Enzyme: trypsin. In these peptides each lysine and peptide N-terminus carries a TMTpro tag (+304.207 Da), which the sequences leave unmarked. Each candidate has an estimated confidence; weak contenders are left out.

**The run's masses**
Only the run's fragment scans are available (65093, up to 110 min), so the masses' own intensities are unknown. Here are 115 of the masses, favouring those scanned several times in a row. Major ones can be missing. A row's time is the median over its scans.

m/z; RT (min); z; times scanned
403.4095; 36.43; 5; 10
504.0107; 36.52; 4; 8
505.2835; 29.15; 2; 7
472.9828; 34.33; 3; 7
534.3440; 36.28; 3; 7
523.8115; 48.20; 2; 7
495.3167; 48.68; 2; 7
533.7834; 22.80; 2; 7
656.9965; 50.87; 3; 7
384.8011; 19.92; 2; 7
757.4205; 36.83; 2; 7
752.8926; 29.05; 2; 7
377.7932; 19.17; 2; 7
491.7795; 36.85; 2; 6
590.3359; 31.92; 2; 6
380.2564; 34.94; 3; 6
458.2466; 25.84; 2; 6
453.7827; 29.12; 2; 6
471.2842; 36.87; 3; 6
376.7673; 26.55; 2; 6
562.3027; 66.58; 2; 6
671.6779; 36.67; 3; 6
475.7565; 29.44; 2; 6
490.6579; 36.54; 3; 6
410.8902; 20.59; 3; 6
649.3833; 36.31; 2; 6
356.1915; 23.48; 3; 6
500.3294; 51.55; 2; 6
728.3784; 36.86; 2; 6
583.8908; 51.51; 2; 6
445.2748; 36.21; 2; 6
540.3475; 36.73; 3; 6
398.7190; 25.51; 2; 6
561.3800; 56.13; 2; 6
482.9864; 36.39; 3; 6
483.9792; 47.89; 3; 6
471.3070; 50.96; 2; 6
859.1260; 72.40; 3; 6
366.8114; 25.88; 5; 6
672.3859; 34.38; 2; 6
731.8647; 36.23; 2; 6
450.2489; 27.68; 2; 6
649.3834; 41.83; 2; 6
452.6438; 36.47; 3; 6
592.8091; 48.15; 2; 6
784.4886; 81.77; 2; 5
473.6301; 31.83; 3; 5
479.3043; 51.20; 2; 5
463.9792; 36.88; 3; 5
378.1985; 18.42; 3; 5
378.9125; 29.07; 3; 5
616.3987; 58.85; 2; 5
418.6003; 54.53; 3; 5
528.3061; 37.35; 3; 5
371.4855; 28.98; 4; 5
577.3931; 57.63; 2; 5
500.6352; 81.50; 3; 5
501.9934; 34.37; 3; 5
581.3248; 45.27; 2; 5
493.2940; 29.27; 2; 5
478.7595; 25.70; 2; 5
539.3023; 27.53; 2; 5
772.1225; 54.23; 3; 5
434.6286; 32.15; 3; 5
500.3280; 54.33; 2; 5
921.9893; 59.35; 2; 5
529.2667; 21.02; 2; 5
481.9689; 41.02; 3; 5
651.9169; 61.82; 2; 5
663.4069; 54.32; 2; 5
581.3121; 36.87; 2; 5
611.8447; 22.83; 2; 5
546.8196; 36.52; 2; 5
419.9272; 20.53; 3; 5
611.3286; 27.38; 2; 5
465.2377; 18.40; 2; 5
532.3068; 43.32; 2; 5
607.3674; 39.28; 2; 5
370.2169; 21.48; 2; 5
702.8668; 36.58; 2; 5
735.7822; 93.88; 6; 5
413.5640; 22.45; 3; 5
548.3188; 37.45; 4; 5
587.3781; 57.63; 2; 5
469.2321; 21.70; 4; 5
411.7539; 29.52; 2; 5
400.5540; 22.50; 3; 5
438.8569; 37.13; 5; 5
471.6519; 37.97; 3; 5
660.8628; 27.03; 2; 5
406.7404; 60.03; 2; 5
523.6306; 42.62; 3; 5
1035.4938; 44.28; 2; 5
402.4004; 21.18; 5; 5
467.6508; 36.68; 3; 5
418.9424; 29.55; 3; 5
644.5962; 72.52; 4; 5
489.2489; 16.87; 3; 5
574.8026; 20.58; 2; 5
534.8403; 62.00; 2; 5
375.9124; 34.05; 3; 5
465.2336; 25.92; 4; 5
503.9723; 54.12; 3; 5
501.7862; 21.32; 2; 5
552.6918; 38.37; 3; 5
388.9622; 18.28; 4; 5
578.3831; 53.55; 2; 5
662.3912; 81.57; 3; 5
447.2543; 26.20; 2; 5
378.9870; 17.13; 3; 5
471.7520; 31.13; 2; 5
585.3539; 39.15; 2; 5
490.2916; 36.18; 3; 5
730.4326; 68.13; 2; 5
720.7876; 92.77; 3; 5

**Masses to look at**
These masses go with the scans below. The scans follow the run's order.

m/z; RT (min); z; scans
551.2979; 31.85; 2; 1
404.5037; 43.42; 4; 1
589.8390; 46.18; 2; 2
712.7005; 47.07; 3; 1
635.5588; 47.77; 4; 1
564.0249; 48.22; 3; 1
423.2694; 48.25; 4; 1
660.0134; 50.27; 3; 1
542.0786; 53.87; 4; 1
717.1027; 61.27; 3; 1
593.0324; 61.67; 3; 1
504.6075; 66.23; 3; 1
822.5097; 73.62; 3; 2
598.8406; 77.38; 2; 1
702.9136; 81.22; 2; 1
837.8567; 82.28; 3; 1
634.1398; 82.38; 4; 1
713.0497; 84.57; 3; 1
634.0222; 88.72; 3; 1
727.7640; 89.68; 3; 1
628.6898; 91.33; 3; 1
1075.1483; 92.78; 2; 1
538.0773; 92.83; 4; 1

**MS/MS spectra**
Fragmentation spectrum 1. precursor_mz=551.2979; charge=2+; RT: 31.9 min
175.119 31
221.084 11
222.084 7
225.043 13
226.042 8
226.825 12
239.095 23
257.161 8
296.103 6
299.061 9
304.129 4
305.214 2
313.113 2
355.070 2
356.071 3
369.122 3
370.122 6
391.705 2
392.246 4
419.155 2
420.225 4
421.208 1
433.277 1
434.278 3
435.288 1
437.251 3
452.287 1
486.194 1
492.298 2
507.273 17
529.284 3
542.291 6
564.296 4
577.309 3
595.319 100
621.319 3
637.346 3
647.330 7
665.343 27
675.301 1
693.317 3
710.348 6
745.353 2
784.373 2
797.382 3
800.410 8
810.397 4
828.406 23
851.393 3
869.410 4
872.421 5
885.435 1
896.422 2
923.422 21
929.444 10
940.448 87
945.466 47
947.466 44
Matches:
- SDGTYVR [99%]
Peak labels: {"175.119": "y1", "437.251": "y3", "595.319": "y5", "710.348": "y6", "392.246": "b1", "507.273": "b2", "564.296": "b3", "665.343": "b4", "828.406": "b5", "257.161": "y2-NH3", "420.225": "y3-NH3", "577.309": "y5-H2O", "693.317": "y6-NH3", "647.330": "b4-H2O", "810.397": "b5-H2O", "637.346": "a4", "800.410": "a5", "542.291": "precursor-H2O++", "421.208": "int GTYV", "305.214": "whole tag"}

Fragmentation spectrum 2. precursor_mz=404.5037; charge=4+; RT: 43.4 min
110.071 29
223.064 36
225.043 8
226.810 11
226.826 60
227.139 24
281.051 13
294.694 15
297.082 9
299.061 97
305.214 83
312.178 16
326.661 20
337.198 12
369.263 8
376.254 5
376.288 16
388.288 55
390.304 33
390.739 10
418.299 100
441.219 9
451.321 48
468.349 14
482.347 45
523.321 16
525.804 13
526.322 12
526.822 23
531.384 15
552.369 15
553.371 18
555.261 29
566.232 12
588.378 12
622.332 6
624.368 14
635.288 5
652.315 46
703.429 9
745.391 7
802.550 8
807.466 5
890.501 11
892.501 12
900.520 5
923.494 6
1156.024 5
Matches:
- ILKPNEHR [99%]
Peak labels: {"312.178": "y2", "441.219": "y3", "555.261": "y4", "652.315": "y5", "326.661": "y5++", "418.299": "b1", "531.384": "b2", "482.347": "b3++", "635.288": "y5-NH3", "390.304": "a1", "110.071": "H immonium", "305.214": "whole tag"}

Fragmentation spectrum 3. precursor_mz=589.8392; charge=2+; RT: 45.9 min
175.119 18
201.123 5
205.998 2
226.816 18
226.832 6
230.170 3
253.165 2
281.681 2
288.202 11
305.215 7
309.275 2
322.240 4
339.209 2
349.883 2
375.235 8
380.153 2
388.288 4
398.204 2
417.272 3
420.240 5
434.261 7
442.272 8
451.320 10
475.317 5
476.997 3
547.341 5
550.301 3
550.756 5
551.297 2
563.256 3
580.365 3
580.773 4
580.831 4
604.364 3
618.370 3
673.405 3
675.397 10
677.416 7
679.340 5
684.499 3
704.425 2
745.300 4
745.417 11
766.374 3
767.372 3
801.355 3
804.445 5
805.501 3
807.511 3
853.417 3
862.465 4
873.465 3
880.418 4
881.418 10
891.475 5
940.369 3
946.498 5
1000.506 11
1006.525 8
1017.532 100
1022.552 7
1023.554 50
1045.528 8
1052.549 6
Matches:
- EIQESLR [85%]
Peak labels: {"175.119": "y1", "288.202": "y2", "375.235": "y3", "745.417": "y6", "434.261": "b1", "547.341": "b2", "675.397": "b3", "804.445": "b4", "891.475": "b5", "873.465": "b5-H2O", "580.831": "precursor-H2O++", "305.215": "whole tag"}

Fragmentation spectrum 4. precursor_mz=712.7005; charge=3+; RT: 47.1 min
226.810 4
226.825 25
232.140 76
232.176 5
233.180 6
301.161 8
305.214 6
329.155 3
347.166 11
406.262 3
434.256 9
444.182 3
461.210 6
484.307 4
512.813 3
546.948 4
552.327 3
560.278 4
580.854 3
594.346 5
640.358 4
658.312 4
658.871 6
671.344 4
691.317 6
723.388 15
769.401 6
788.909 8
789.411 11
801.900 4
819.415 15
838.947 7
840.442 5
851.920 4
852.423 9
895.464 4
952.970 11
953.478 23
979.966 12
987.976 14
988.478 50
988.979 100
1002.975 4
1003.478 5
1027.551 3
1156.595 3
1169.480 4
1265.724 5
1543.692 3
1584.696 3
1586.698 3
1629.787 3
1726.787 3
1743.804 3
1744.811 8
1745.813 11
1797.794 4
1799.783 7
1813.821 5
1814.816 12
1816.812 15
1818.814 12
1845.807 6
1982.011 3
Matches:
- ETKGYEEMVNN[Deamidated]GR [99%]
Peak labels: {"232.140": "y2", "347.166": "y3", "461.210": "y4", "560.278": "y5", "691.317": "y6", "1169.480": "y10", "851.920": "y12++", "434.256": "b1", "484.307": "b3++", "512.813": "b4++", "594.346": "b5++", "658.871": "b6++", "723.388": "b7++", "788.909": "b8++", "895.464": "b10++", "952.970": "b11++", "329.155": "y3-H2O", "444.182": "y4-NH3", "406.262": "a1", "305.214": "whole tag", "789.411": "b8++ M+1", "953.478": "b11++ M+1"}

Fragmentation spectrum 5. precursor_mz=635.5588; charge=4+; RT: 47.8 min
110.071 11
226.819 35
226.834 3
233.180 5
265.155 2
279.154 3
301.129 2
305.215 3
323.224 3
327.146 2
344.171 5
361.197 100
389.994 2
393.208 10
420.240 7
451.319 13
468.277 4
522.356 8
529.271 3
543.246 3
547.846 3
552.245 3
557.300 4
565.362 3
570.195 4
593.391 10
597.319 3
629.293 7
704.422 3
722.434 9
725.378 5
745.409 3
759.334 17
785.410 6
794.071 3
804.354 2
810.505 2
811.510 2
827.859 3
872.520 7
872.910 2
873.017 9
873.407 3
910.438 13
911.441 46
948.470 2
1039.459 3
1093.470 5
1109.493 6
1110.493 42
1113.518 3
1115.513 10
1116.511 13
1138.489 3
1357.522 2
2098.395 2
Matches:
- DHLDYHGDMEHYEAAK [99%]
Peak labels: {"451.319": "y1", "522.356": "y2", "593.391": "y3", "722.434": "y4", "420.240": "b1", "557.300": "b2", "279.154": "b2++", "785.410": "b4", "393.208": "b4++", "948.470": "b5", "629.293": "b8++", "759.334": "b10++", "827.859": "b11++", "552.245": "b11+++", "704.422": "y4-H2O", "110.071": "H immonium", "305.215": "whole tag"}

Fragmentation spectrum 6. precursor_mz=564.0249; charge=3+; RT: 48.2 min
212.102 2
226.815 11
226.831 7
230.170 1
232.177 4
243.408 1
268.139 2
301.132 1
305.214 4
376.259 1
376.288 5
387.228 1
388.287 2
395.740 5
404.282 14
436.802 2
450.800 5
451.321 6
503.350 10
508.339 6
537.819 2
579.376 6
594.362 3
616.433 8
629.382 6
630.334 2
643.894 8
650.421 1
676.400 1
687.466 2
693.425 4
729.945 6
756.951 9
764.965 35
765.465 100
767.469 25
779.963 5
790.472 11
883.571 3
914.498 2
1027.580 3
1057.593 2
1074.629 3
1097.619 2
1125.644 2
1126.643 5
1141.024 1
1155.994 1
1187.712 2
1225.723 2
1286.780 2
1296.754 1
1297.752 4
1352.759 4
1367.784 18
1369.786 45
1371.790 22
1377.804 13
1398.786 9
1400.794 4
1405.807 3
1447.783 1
Matches:
- VVIAGRPNAGK [99%]
Peak labels: {"451.321": "y1", "508.339": "y2", "579.376": "y3", "693.425": "y4", "790.472": "y5", "395.740": "y5++", "1074.629": "y8", "537.819": "y8++", "1187.712": "y9", "594.362": "y9++", "1286.780": "y10", "643.894": "y10++", "404.282": "b1", "503.350": "b2", "616.433": "b3", "687.466": "b4", "450.800": "b6++", "676.400": "y4-NH3", "387.228": "y5-NH3++", "1057.593": "y8-NH3", "883.571": "b6-NH3", "376.288": "a1", "305.214": "whole tag"}

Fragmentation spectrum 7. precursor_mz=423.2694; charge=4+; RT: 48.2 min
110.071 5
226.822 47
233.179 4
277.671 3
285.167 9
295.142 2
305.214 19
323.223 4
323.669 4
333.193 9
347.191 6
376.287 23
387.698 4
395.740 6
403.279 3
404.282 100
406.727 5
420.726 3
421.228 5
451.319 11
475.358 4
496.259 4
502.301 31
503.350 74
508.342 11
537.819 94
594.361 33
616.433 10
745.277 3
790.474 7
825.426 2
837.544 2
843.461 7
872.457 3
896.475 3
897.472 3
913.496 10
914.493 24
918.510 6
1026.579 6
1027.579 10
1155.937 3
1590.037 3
The same neutral mass as scan 6, at another charge and at about the same time. Recurring here: scan 6's b2, b3, y1, y2, y5, y5++, y8++ and y9++.
Matches:
- VVIAGRPNAGK [99%]
Peak labels: {"451.319": "y1", "508.342": "y2", "790.474": "y5", "395.740": "y5++", "502.301": "y7++", "537.819": "y8++", "594.361": "y9++", "404.282": "b1", "503.350": "b2", "616.433": "b3", "376.287": "a1", "475.358": "a2", "285.167": "int AGR", "305.214": "whole tag"}

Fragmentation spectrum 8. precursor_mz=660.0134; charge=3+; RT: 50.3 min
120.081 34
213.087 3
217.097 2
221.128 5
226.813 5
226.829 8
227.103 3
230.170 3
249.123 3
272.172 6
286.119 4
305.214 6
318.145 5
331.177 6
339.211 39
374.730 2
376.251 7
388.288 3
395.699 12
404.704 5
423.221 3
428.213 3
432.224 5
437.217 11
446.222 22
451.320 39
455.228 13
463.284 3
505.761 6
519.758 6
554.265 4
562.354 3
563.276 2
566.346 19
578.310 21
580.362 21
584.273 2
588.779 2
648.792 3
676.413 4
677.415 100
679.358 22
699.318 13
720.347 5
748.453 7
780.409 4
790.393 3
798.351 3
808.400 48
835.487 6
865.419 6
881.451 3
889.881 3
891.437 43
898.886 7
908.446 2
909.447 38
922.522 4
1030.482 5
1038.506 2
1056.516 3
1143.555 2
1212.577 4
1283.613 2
Matches:
- ASDTETFSSAPEK [99%]
Peak labels: {"451.320": "y1", "580.362": "y2", "677.415": "y3", "339.211": "y3++", "748.453": "y4", "374.730": "y4++", "835.487": "y5", "922.522": "y6", "376.251": "b1", "463.284": "b2", "578.310": "b3", "679.358": "b4", "808.400": "b5", "909.447": "b6", "1056.516": "b7", "1143.555": "b8", "562.354": "y2-H2O", "790.393": "b5-H2O", "891.437": "b6-H2O", "1038.506": "b7-H2O", "1212.577": "b9-H2O", "1283.613": "b10-H2O", "780.409": "a5", "881.451": "a6", "221.128": "int TF-CO", "227.103": "int PE", "249.123": "int TF", "120.081": "F immonium", "305.214": "whole tag"}

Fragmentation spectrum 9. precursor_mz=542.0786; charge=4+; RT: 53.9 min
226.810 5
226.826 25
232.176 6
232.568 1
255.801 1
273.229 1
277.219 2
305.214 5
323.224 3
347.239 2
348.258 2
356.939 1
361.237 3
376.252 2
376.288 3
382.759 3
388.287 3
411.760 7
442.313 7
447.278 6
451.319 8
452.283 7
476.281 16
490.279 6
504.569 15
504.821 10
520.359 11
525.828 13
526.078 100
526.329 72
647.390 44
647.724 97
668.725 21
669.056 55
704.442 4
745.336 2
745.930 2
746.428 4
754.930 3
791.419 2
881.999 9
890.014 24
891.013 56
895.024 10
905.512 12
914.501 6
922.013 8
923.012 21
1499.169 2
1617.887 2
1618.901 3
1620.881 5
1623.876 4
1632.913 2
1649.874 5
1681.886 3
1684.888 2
Matches:
- FLREEM[Oxidation]GVKK [90%]
Peak labels: {"451.319": "y1", "442.313": "y2++", "520.359": "y4++", "347.239": "y4+++", "452.283": "b1", "361.237": "b3++", "490.279": "b5++", "704.442": "b3-NH3", "526.078": "precursor-CH4SO++++", "305.214": "whole tag", "526.329": "precursor-CH4SO++++ M+1"}

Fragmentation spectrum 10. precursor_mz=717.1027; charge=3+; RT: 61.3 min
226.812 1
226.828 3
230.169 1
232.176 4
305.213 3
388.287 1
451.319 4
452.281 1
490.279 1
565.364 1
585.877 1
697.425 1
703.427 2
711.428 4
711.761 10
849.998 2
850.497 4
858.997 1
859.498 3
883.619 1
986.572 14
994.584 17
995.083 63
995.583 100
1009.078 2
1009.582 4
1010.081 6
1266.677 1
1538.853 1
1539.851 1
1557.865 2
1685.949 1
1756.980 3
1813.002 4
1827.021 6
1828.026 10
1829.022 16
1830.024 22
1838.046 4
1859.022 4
Relative to scan 9, this peptide measures about 16.00 Da lighter. Recurring here: that scan's b1, b5++ and y1.
Matches:
- FLREEMGVKK [90%]
Peak labels: {"451.319": "y1", "883.619": "y2", "585.877": "y5++", "452.281": "b1", "565.364": "b2", "490.279": "b5++", "1266.677": "b8", "849.998": "b9++", "711.428": "precursor-NH3+++", "305.213": "whole tag", "711.761": "precursor-NH3+++ M+1", "850.497": "b9++ M+1"}

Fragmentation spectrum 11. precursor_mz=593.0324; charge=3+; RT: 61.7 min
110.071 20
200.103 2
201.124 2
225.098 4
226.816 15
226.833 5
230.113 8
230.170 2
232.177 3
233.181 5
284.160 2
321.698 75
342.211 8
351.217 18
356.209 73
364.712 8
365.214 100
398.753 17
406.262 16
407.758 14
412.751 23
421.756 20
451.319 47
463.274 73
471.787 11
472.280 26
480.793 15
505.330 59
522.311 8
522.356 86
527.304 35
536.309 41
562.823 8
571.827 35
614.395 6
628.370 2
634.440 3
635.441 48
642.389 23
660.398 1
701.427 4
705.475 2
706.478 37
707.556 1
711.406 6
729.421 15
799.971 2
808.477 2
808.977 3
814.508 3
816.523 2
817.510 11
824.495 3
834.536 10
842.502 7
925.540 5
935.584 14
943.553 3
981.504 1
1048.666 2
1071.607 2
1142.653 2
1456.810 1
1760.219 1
Matches:
- TVHSLTQALAK [99%]
Peak labels: {"451.319": "y1", "522.356": "y2", "635.441": "y3", "706.478": "y4", "834.536": "y5", "935.584": "y6", "1048.666": "y7", "406.262": "b1", "505.330": "b2", "642.389": "b3", "321.698": "b3++", "729.421": "b4", "365.214": "b4++", "842.502": "b5", "421.756": "b5++", "943.553": "b6", "472.280": "b6++", "1071.607": "b7", "536.309": "b7++", "1142.653": "b8", "571.827": "b8++", "628.370": "b9++", "817.510": "y5-NH3", "711.406": "b4-H2O", "356.209": "b4-H2O++", "824.495": "b5-H2O", "412.751": "b5-H2O++", "925.540": "b6-H2O", "463.274": "b6-H2O++", "527.304": "b7-H2O++", "562.823": "b8-H2O++", "614.395": "a3", "701.427": "a4", "814.508": "a5", "200.103": "int QA", "201.124": "int SL", "225.098": "int HS", "230.113": "int TQ", "110.071": "H immonium"}

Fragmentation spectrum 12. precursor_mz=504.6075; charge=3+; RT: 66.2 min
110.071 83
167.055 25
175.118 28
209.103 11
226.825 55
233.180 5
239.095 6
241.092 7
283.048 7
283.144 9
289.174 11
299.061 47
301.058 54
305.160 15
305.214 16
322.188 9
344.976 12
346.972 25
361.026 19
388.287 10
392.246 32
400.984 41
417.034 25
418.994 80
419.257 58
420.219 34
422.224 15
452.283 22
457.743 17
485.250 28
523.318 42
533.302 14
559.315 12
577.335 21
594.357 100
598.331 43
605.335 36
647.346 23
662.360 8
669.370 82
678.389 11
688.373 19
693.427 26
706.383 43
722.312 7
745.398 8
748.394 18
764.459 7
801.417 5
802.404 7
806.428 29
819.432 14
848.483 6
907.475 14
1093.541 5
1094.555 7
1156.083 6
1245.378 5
Matches:
- NWTHAIYFR [99%]
Peak labels: {"175.118": "y1", "322.188": "y2", "485.250": "y3", "598.331": "y4", "669.370": "y5", "806.428": "y6", "907.475": "y7", "419.257": "b1", "605.335": "b2", "706.383": "b3", "422.224": "b4++", "457.743": "b5++", "305.160": "y2-NH3", "688.373": "b3-H2O", "577.335": "a2", "678.389": "a3", "110.071": "H immonium", "305.214": "whole tag"}
Further peaks fit a co-eluting peptide: FAAVATNLSTGR (3+, m/z 504.62): y4 420.219, b2 523.318, y5 533.302, b3 594.357, y6 647.346, b4 693.427, y7 748.394, b5 764.459, y8 819.432

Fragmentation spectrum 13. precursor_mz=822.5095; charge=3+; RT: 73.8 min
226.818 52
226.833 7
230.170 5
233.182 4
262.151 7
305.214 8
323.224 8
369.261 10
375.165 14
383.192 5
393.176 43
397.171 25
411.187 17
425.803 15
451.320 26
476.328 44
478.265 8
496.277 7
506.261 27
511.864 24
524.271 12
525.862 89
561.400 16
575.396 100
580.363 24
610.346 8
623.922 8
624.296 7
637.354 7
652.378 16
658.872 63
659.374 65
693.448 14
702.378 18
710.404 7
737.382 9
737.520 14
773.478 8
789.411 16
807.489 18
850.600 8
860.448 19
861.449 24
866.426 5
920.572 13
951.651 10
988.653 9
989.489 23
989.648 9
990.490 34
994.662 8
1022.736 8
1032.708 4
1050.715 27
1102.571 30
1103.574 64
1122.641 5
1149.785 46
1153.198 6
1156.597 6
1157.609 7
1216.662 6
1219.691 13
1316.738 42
Matches:
- KITVVPPSDINLEK [99%]
Peak labels: {"451.320": "y1", "580.363": "y2", "693.448": "y3", "807.489": "y4", "920.572": "y5", "1122.641": "y7", "1219.691": "y8", "610.346": "y8++", "1316.738": "y9", "658.872": "y9++", "737.520": "b1", "369.261": "b1++", "850.600": "b2", "425.803": "b2++", "951.651": "b3", "476.328": "b3++", "1050.715": "b4", "525.862": "b4++", "1149.785": "b5", "575.396": "b5++", "623.922": "b6++", "773.478": "b9++", "1032.708": "b4-H2O", "397.171": "int PPSD", "624.296": "int PPSDIN", "305.214": "whole tag", "659.374": "y9++ M+1"}

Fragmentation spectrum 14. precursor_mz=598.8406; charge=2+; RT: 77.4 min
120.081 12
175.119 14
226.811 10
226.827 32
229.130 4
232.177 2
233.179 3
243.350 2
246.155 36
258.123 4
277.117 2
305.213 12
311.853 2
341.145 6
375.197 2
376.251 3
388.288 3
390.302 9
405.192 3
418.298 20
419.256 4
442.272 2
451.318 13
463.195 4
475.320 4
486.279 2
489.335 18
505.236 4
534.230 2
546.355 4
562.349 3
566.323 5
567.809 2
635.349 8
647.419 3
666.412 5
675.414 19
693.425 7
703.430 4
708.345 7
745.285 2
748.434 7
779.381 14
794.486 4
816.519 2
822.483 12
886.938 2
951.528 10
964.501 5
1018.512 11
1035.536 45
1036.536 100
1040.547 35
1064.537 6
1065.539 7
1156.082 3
Matches:
- IAWFEAR [99%]
Peak labels: {"175.119": "y1", "246.155": "y2", "375.197": "y3", "708.345": "y5", "779.381": "y6", "418.298": "b1", "489.335": "b2", "675.414": "b3", "822.483": "b4", "951.528": "b5", "229.130": "y2-NH3", "505.236": "y4-NH3", "390.302": "a1", "647.419": "a3", "794.486": "a4", "405.192": "int AWF", "463.195": "int WFE", "534.230": "int AWFE", "120.081": "F immonium", "305.213": "whole tag"}

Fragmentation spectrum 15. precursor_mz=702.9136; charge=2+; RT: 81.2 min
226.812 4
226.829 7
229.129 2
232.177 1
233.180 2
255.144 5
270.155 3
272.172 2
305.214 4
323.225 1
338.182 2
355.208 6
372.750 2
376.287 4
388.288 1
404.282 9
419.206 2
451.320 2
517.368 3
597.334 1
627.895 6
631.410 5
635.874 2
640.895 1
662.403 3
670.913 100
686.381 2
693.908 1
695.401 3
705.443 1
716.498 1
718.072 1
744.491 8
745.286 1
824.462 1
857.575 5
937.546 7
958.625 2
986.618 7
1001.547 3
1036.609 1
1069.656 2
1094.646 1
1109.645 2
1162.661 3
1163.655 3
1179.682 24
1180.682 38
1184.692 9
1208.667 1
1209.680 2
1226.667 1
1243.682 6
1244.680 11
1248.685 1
Matches:
- VLNLLEM[Oxidation]PR [99%]
Peak labels: {"272.172": "y2", "419.206": "y3", "1001.547": "y8", "404.282": "b1", "517.368": "b2", "631.410": "b3", "744.491": "b4", "857.575": "b5", "986.618": "b6", "255.144": "y2-NH3", "355.208": "y3-CH4SO", "597.334": "y5-CH4SO", "824.462": "y7-CH4SO", "937.546": "y8-CH4SO", "1069.656": "b7-CH4SO", "376.287": "a1", "716.498": "a4", "958.625": "a6", "670.913": "precursor-CH4SO++", "693.908": "precursor-H2O++", "305.214": "whole tag"}

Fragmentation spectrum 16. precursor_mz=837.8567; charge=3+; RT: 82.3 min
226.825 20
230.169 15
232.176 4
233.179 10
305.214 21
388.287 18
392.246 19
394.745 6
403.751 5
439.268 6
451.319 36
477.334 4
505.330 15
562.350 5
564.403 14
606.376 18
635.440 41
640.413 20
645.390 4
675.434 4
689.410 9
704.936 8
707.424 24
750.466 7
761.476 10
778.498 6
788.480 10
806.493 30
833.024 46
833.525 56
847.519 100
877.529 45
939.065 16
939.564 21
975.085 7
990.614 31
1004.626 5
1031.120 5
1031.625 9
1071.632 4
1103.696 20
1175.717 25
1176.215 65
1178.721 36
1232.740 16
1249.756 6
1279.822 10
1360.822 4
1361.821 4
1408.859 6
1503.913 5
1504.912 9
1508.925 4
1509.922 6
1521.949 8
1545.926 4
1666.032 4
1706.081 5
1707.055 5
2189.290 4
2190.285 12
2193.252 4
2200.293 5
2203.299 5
Matches:
- SLTTVALLEKPDALK [99%]
Peak labels: {"451.319": "y1", "564.403": "y2", "635.440": "y3", "750.466": "y4", "847.519": "y5", "1279.822": "y6", "640.413": "y6++", "1408.859": "y7", "704.936": "y7++", "1521.949": "y8", "761.476": "y8++", "1706.081": "y10", "392.246": "b1", "505.330": "b2", "606.376": "b3", "707.424": "b4", "806.493": "b5", "877.529": "b6", "990.614": "b7", "1103.696": "b8", "1232.740": "b9", "833.024": "b10++", "939.065": "b12++", "1031.120": "b14++", "1504.912": "y8-NH3", "689.410": "b4-H2O", "788.480": "b5-H2O", "477.334": "a2", "778.498": "a5", "562.350": "int EK", "645.390": "int KPD", "675.434": "int LEK", "305.214": "whole tag", "833.525": "b10++ M+1", "939.564": "b12++ M+1", "1031.625": "b14++ M+1"}

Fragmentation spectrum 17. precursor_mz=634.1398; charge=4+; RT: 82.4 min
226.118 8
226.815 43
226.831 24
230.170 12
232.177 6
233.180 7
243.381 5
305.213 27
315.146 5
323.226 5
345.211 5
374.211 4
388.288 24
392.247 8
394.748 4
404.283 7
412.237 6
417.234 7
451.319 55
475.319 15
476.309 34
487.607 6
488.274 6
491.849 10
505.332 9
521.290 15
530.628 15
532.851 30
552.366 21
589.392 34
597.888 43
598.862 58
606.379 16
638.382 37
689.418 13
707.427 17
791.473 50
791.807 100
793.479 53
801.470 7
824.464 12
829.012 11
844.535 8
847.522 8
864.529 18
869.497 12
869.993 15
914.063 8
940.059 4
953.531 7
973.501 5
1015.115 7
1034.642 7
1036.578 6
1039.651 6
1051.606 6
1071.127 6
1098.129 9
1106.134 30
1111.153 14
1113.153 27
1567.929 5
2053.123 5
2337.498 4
Relative to scan 16, this peptide measures about 21.98 Da heavier. Shared peaks include that scan's b1, b2, b3, b4 and y1. Shifted by that mass: scan 16's y5 to 869.497.
Matches:
- SLTTVALLEKPDALK with a sodium ion in place of a proton (+21.982 Da); the site is not settled [90%]
Peak labels: {"451.319": "y1", "869.497": "y5", "829.012": "y9++", "864.529": "y10++", "914.063": "y11++", "1015.115": "y13++", "392.247": "b1", "505.332": "b2", "606.379": "b3", "707.427": "b4", "689.418": "b4-H2O", "305.213": "whole tag"}

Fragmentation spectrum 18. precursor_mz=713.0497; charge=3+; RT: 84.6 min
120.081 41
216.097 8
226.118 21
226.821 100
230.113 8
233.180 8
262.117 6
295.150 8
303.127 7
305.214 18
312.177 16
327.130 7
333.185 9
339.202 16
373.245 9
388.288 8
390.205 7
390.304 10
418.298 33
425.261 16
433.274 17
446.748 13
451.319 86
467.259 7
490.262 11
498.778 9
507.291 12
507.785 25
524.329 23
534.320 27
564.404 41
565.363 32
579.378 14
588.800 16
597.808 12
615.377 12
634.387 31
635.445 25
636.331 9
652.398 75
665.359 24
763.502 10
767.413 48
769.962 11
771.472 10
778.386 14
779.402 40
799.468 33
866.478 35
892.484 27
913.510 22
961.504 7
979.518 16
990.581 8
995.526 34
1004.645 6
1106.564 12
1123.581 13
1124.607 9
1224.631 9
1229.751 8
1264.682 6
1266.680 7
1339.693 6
Matches:
- LFSFNTQEVNEVLHR [99%]
Peak labels: {"312.177": "y2", "425.261": "y3", "524.329": "y4", "767.413": "y6", "866.478": "y7", "995.526": "y8", "1123.581": "y9", "1224.631": "y10", "418.298": "b1", "565.363": "b2", "652.398": "b3", "799.468": "b4", "913.510": "b5", "295.150": "y2-NH3", "1106.564": "y9-NH3", "634.387": "b3-H2O", "1124.607": "b7-H2O", "390.304": "a1", "771.472": "a4", "216.097": "int NT", "230.113": "int TQ", "262.117": "int FN", "120.081": "F immonium", "305.214": "whole tag"}
Further peaks fit a co-eluting peptide: QTMNLSQSLVITPQLQQAIK (4+, m/z 713.17): y1 451.319, b2 534.320, y2 564.404, b3 665.359, y4 763.502, b4 779.402, b5 892.484, b6 979.518, y6 1004.645, y8 1229.751

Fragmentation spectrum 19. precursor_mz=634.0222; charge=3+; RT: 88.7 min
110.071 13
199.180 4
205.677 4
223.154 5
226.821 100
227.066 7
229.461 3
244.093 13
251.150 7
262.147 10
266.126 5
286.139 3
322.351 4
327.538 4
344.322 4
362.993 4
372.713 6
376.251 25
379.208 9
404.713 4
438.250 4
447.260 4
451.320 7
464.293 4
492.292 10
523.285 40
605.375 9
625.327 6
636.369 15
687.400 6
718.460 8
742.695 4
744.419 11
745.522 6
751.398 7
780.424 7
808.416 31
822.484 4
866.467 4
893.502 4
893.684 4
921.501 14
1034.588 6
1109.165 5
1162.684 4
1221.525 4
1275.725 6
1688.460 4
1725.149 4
Matches:
- AM[Oxidation]LN[Deamidated]GILLQHLLEN [99%]
Peak labels: {"625.327": "y5", "866.467": "y7", "376.251": "b1", "523.285": "b2", "636.369": "b3", "751.398": "b4", "808.416": "b5", "921.501": "b6", "1034.588": "b7", "1275.725": "b9", "244.093": "y2-H2O", "687.400": "b4-CH4SO", "744.419": "b5-CH4SO", "780.424": "a5", "893.502": "a6", "286.139": "int LN[Deamidated]G", "379.208": "int LQH", "492.292": "int LLQH", "110.071": "H immonium"}

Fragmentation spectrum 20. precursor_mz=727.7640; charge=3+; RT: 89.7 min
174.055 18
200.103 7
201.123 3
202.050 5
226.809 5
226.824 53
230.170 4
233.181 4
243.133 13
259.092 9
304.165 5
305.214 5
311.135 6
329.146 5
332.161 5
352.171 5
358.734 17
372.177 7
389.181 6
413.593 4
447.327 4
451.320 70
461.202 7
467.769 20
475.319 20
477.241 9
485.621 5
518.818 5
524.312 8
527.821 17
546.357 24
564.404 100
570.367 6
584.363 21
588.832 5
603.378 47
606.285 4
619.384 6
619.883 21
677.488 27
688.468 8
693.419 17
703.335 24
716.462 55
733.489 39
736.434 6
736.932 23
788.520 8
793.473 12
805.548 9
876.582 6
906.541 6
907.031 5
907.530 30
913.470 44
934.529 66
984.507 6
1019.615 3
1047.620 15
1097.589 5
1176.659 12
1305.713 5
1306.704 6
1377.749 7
Matches:
- GIAGIW[Dioxidation]LEEAQILK [90%]
Peak labels: {"451.320": "y1", "564.404": "y2", "677.488": "y3", "805.548": "y4", "876.582": "y5", "475.319": "b2", "546.357": "b3", "603.378": "b4", "716.462": "b5", "934.529": "b6", "1047.620": "b7", "1176.659": "b8", "788.520": "y4-NH3", "447.327": "a2", "688.468": "a5", "906.541": "a6", "1019.615": "a7", "200.103": "int AQ", "243.133": "int LE", "259.092": "int EE", "304.165": "int IW[Dioxidation]-CO", "311.135": "int EAQ-H2O", "329.146": "int EAQ", "332.161": "int IW[Dioxidation]", "372.177": "int LEE", "389.181": "int GIW[Dioxidation]", "461.202": "int W[Dioxidation]LE", "305.214": "whole tag"}

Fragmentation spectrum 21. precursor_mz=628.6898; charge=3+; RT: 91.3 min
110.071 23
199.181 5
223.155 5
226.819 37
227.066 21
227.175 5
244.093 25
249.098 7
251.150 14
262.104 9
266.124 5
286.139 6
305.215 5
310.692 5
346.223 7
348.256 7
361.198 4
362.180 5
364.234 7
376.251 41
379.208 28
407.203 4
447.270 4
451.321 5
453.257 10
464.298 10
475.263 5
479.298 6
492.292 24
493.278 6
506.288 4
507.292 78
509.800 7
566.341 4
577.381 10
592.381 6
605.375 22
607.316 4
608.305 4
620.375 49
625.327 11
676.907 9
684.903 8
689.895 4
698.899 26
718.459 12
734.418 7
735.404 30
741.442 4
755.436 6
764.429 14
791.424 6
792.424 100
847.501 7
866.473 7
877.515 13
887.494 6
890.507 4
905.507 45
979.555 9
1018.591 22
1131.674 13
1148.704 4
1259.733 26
Relative to scan 19, this peptide measures about 16.00 Da lighter. The peaks in common include that scan's b1, y5 and y7. Moved by the same mass: scan 19's b2 to 507.292, b3 to 620.375, b4 to 735.404, b5 to 792.424, b6 to 905.507.
Matches:
- AMLN[Deamidated]GILLQHLLEN [98%]
Peak labels: {"262.104": "y2", "625.327": "y5", "866.473": "y7", "979.555": "y8", "376.251": "b1", "507.292": "b2", "620.375": "b3", "735.404": "b4", "792.424": "b5", "905.507": "b6", "1018.591": "b7", "1131.674": "b8", "1259.733": "b9", "698.899": "b10++", "755.436": "b11++", "244.093": "y2-H2O", "607.316": "y5-H2O", "608.305": "y5-NH3", "887.494": "b6-H2O", "689.895": "b10-H2O++", "348.256": "a1", "479.298": "a2", "592.381": "a3", "764.429": "a5", "877.515": "a6", "199.181": "int IL-CO", "223.155": "int HL-CO", "227.175": "int IL", "251.150": "int HL", "266.124": "int QH", "286.139": "int LN[Deamidated]G", "364.234": "int HLL", "379.208": "int LQH", "492.292": "int LLQH", "493.278": "int HLLE", "110.071": "H immonium", "305.215": "whole tag"}

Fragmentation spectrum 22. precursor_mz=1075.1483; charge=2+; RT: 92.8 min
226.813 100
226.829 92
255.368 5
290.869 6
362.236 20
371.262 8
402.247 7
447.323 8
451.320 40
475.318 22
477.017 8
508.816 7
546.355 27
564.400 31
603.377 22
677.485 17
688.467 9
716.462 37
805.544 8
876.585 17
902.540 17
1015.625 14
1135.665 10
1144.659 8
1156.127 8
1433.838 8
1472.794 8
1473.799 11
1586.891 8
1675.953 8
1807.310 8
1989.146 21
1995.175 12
Compared with scan 20, this peptide measures about 31.99 Da lighter. Shared peaks include scan 20's b3, b4, b5, y1, y2, y3, y4 and y5. Moved by the same mass: scan 20's b6 to 902.540, b7 to 1015.625, b8 to 1144.659.
Matches:
- GIAGIWLEEAQILK [99%]
Peak labels: {"451.320": "y1", "564.400": "y2", "677.485": "y3", "805.544": "y4", "876.585": "y5", "1433.838": "y9", "362.236": "b1", "475.318": "b2", "546.355": "b3", "603.377": "b4", "716.462": "b5", "902.540": "b6", "1015.625": "b7", "1144.659": "b8", "1472.794": "b11", "1586.891": "y11-NH3", "447.323": "a2", "688.467": "a5", "1473.799": "b11 M+1"}

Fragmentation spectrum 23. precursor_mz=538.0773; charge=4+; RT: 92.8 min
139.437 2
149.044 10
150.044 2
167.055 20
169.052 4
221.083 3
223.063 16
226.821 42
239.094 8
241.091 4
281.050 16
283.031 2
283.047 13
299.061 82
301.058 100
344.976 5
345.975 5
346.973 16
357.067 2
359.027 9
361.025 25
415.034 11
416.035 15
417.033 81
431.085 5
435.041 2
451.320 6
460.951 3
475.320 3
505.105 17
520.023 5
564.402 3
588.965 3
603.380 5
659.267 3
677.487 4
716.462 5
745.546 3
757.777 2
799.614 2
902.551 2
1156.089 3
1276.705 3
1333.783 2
The same neutral mass as scan 22, in a different charge state and at about the same time. Recurring here: that scan's b2, b4, b5, b6, y1, y2 and y3.
Matches:
- GIAGIWLEEAQILK [90%]
Peak labels: {"451.320": "y1", "564.402": "y2", "677.487": "y3", "475.320": "b2", "603.380": "b4", "716.462": "b5", "902.551": "b6"}

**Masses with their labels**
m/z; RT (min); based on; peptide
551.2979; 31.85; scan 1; SDGTYVR
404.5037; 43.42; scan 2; ILKPNEHR
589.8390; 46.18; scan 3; EIQESLR
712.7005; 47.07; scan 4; ETKGYEEMVNN[Deamidated]GR
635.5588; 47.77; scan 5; DHLDYHGDMEHYEAAK
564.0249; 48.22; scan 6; VVIAGRPNAGK
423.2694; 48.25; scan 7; VVIAGRPNAGK
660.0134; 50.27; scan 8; ASDTETFSSAPEK
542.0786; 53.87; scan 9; FLREEM[Oxidation]GVKK
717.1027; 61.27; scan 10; FLREEMGVKK
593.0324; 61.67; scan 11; TVHSLTQALAK
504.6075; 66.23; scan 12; NWTHAIYFR
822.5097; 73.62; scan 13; KITVVPPSDINLEK
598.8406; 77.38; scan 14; IAWFEAR
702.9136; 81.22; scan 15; VLNLLEM[Oxidation]PR
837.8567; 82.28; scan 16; SLTTVALLEKPDALK
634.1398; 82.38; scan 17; SLTTVALLEKPDALK with a sodium ion in place of a proton (+21.982 Da) (unlocalised)
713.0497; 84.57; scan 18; LFSFNTQEVNEVLHR
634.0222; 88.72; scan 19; AM[Oxidation]LN[Deamidated]GILLQHLLEN
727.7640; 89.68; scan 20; GIAGIW[Dioxidation]LEEAQILK
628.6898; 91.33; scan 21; AMLN[Deamidated]GILLQHLLEN
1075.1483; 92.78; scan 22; GIAGIWLEEAQILK
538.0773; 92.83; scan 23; GIAGIWLEEAQILK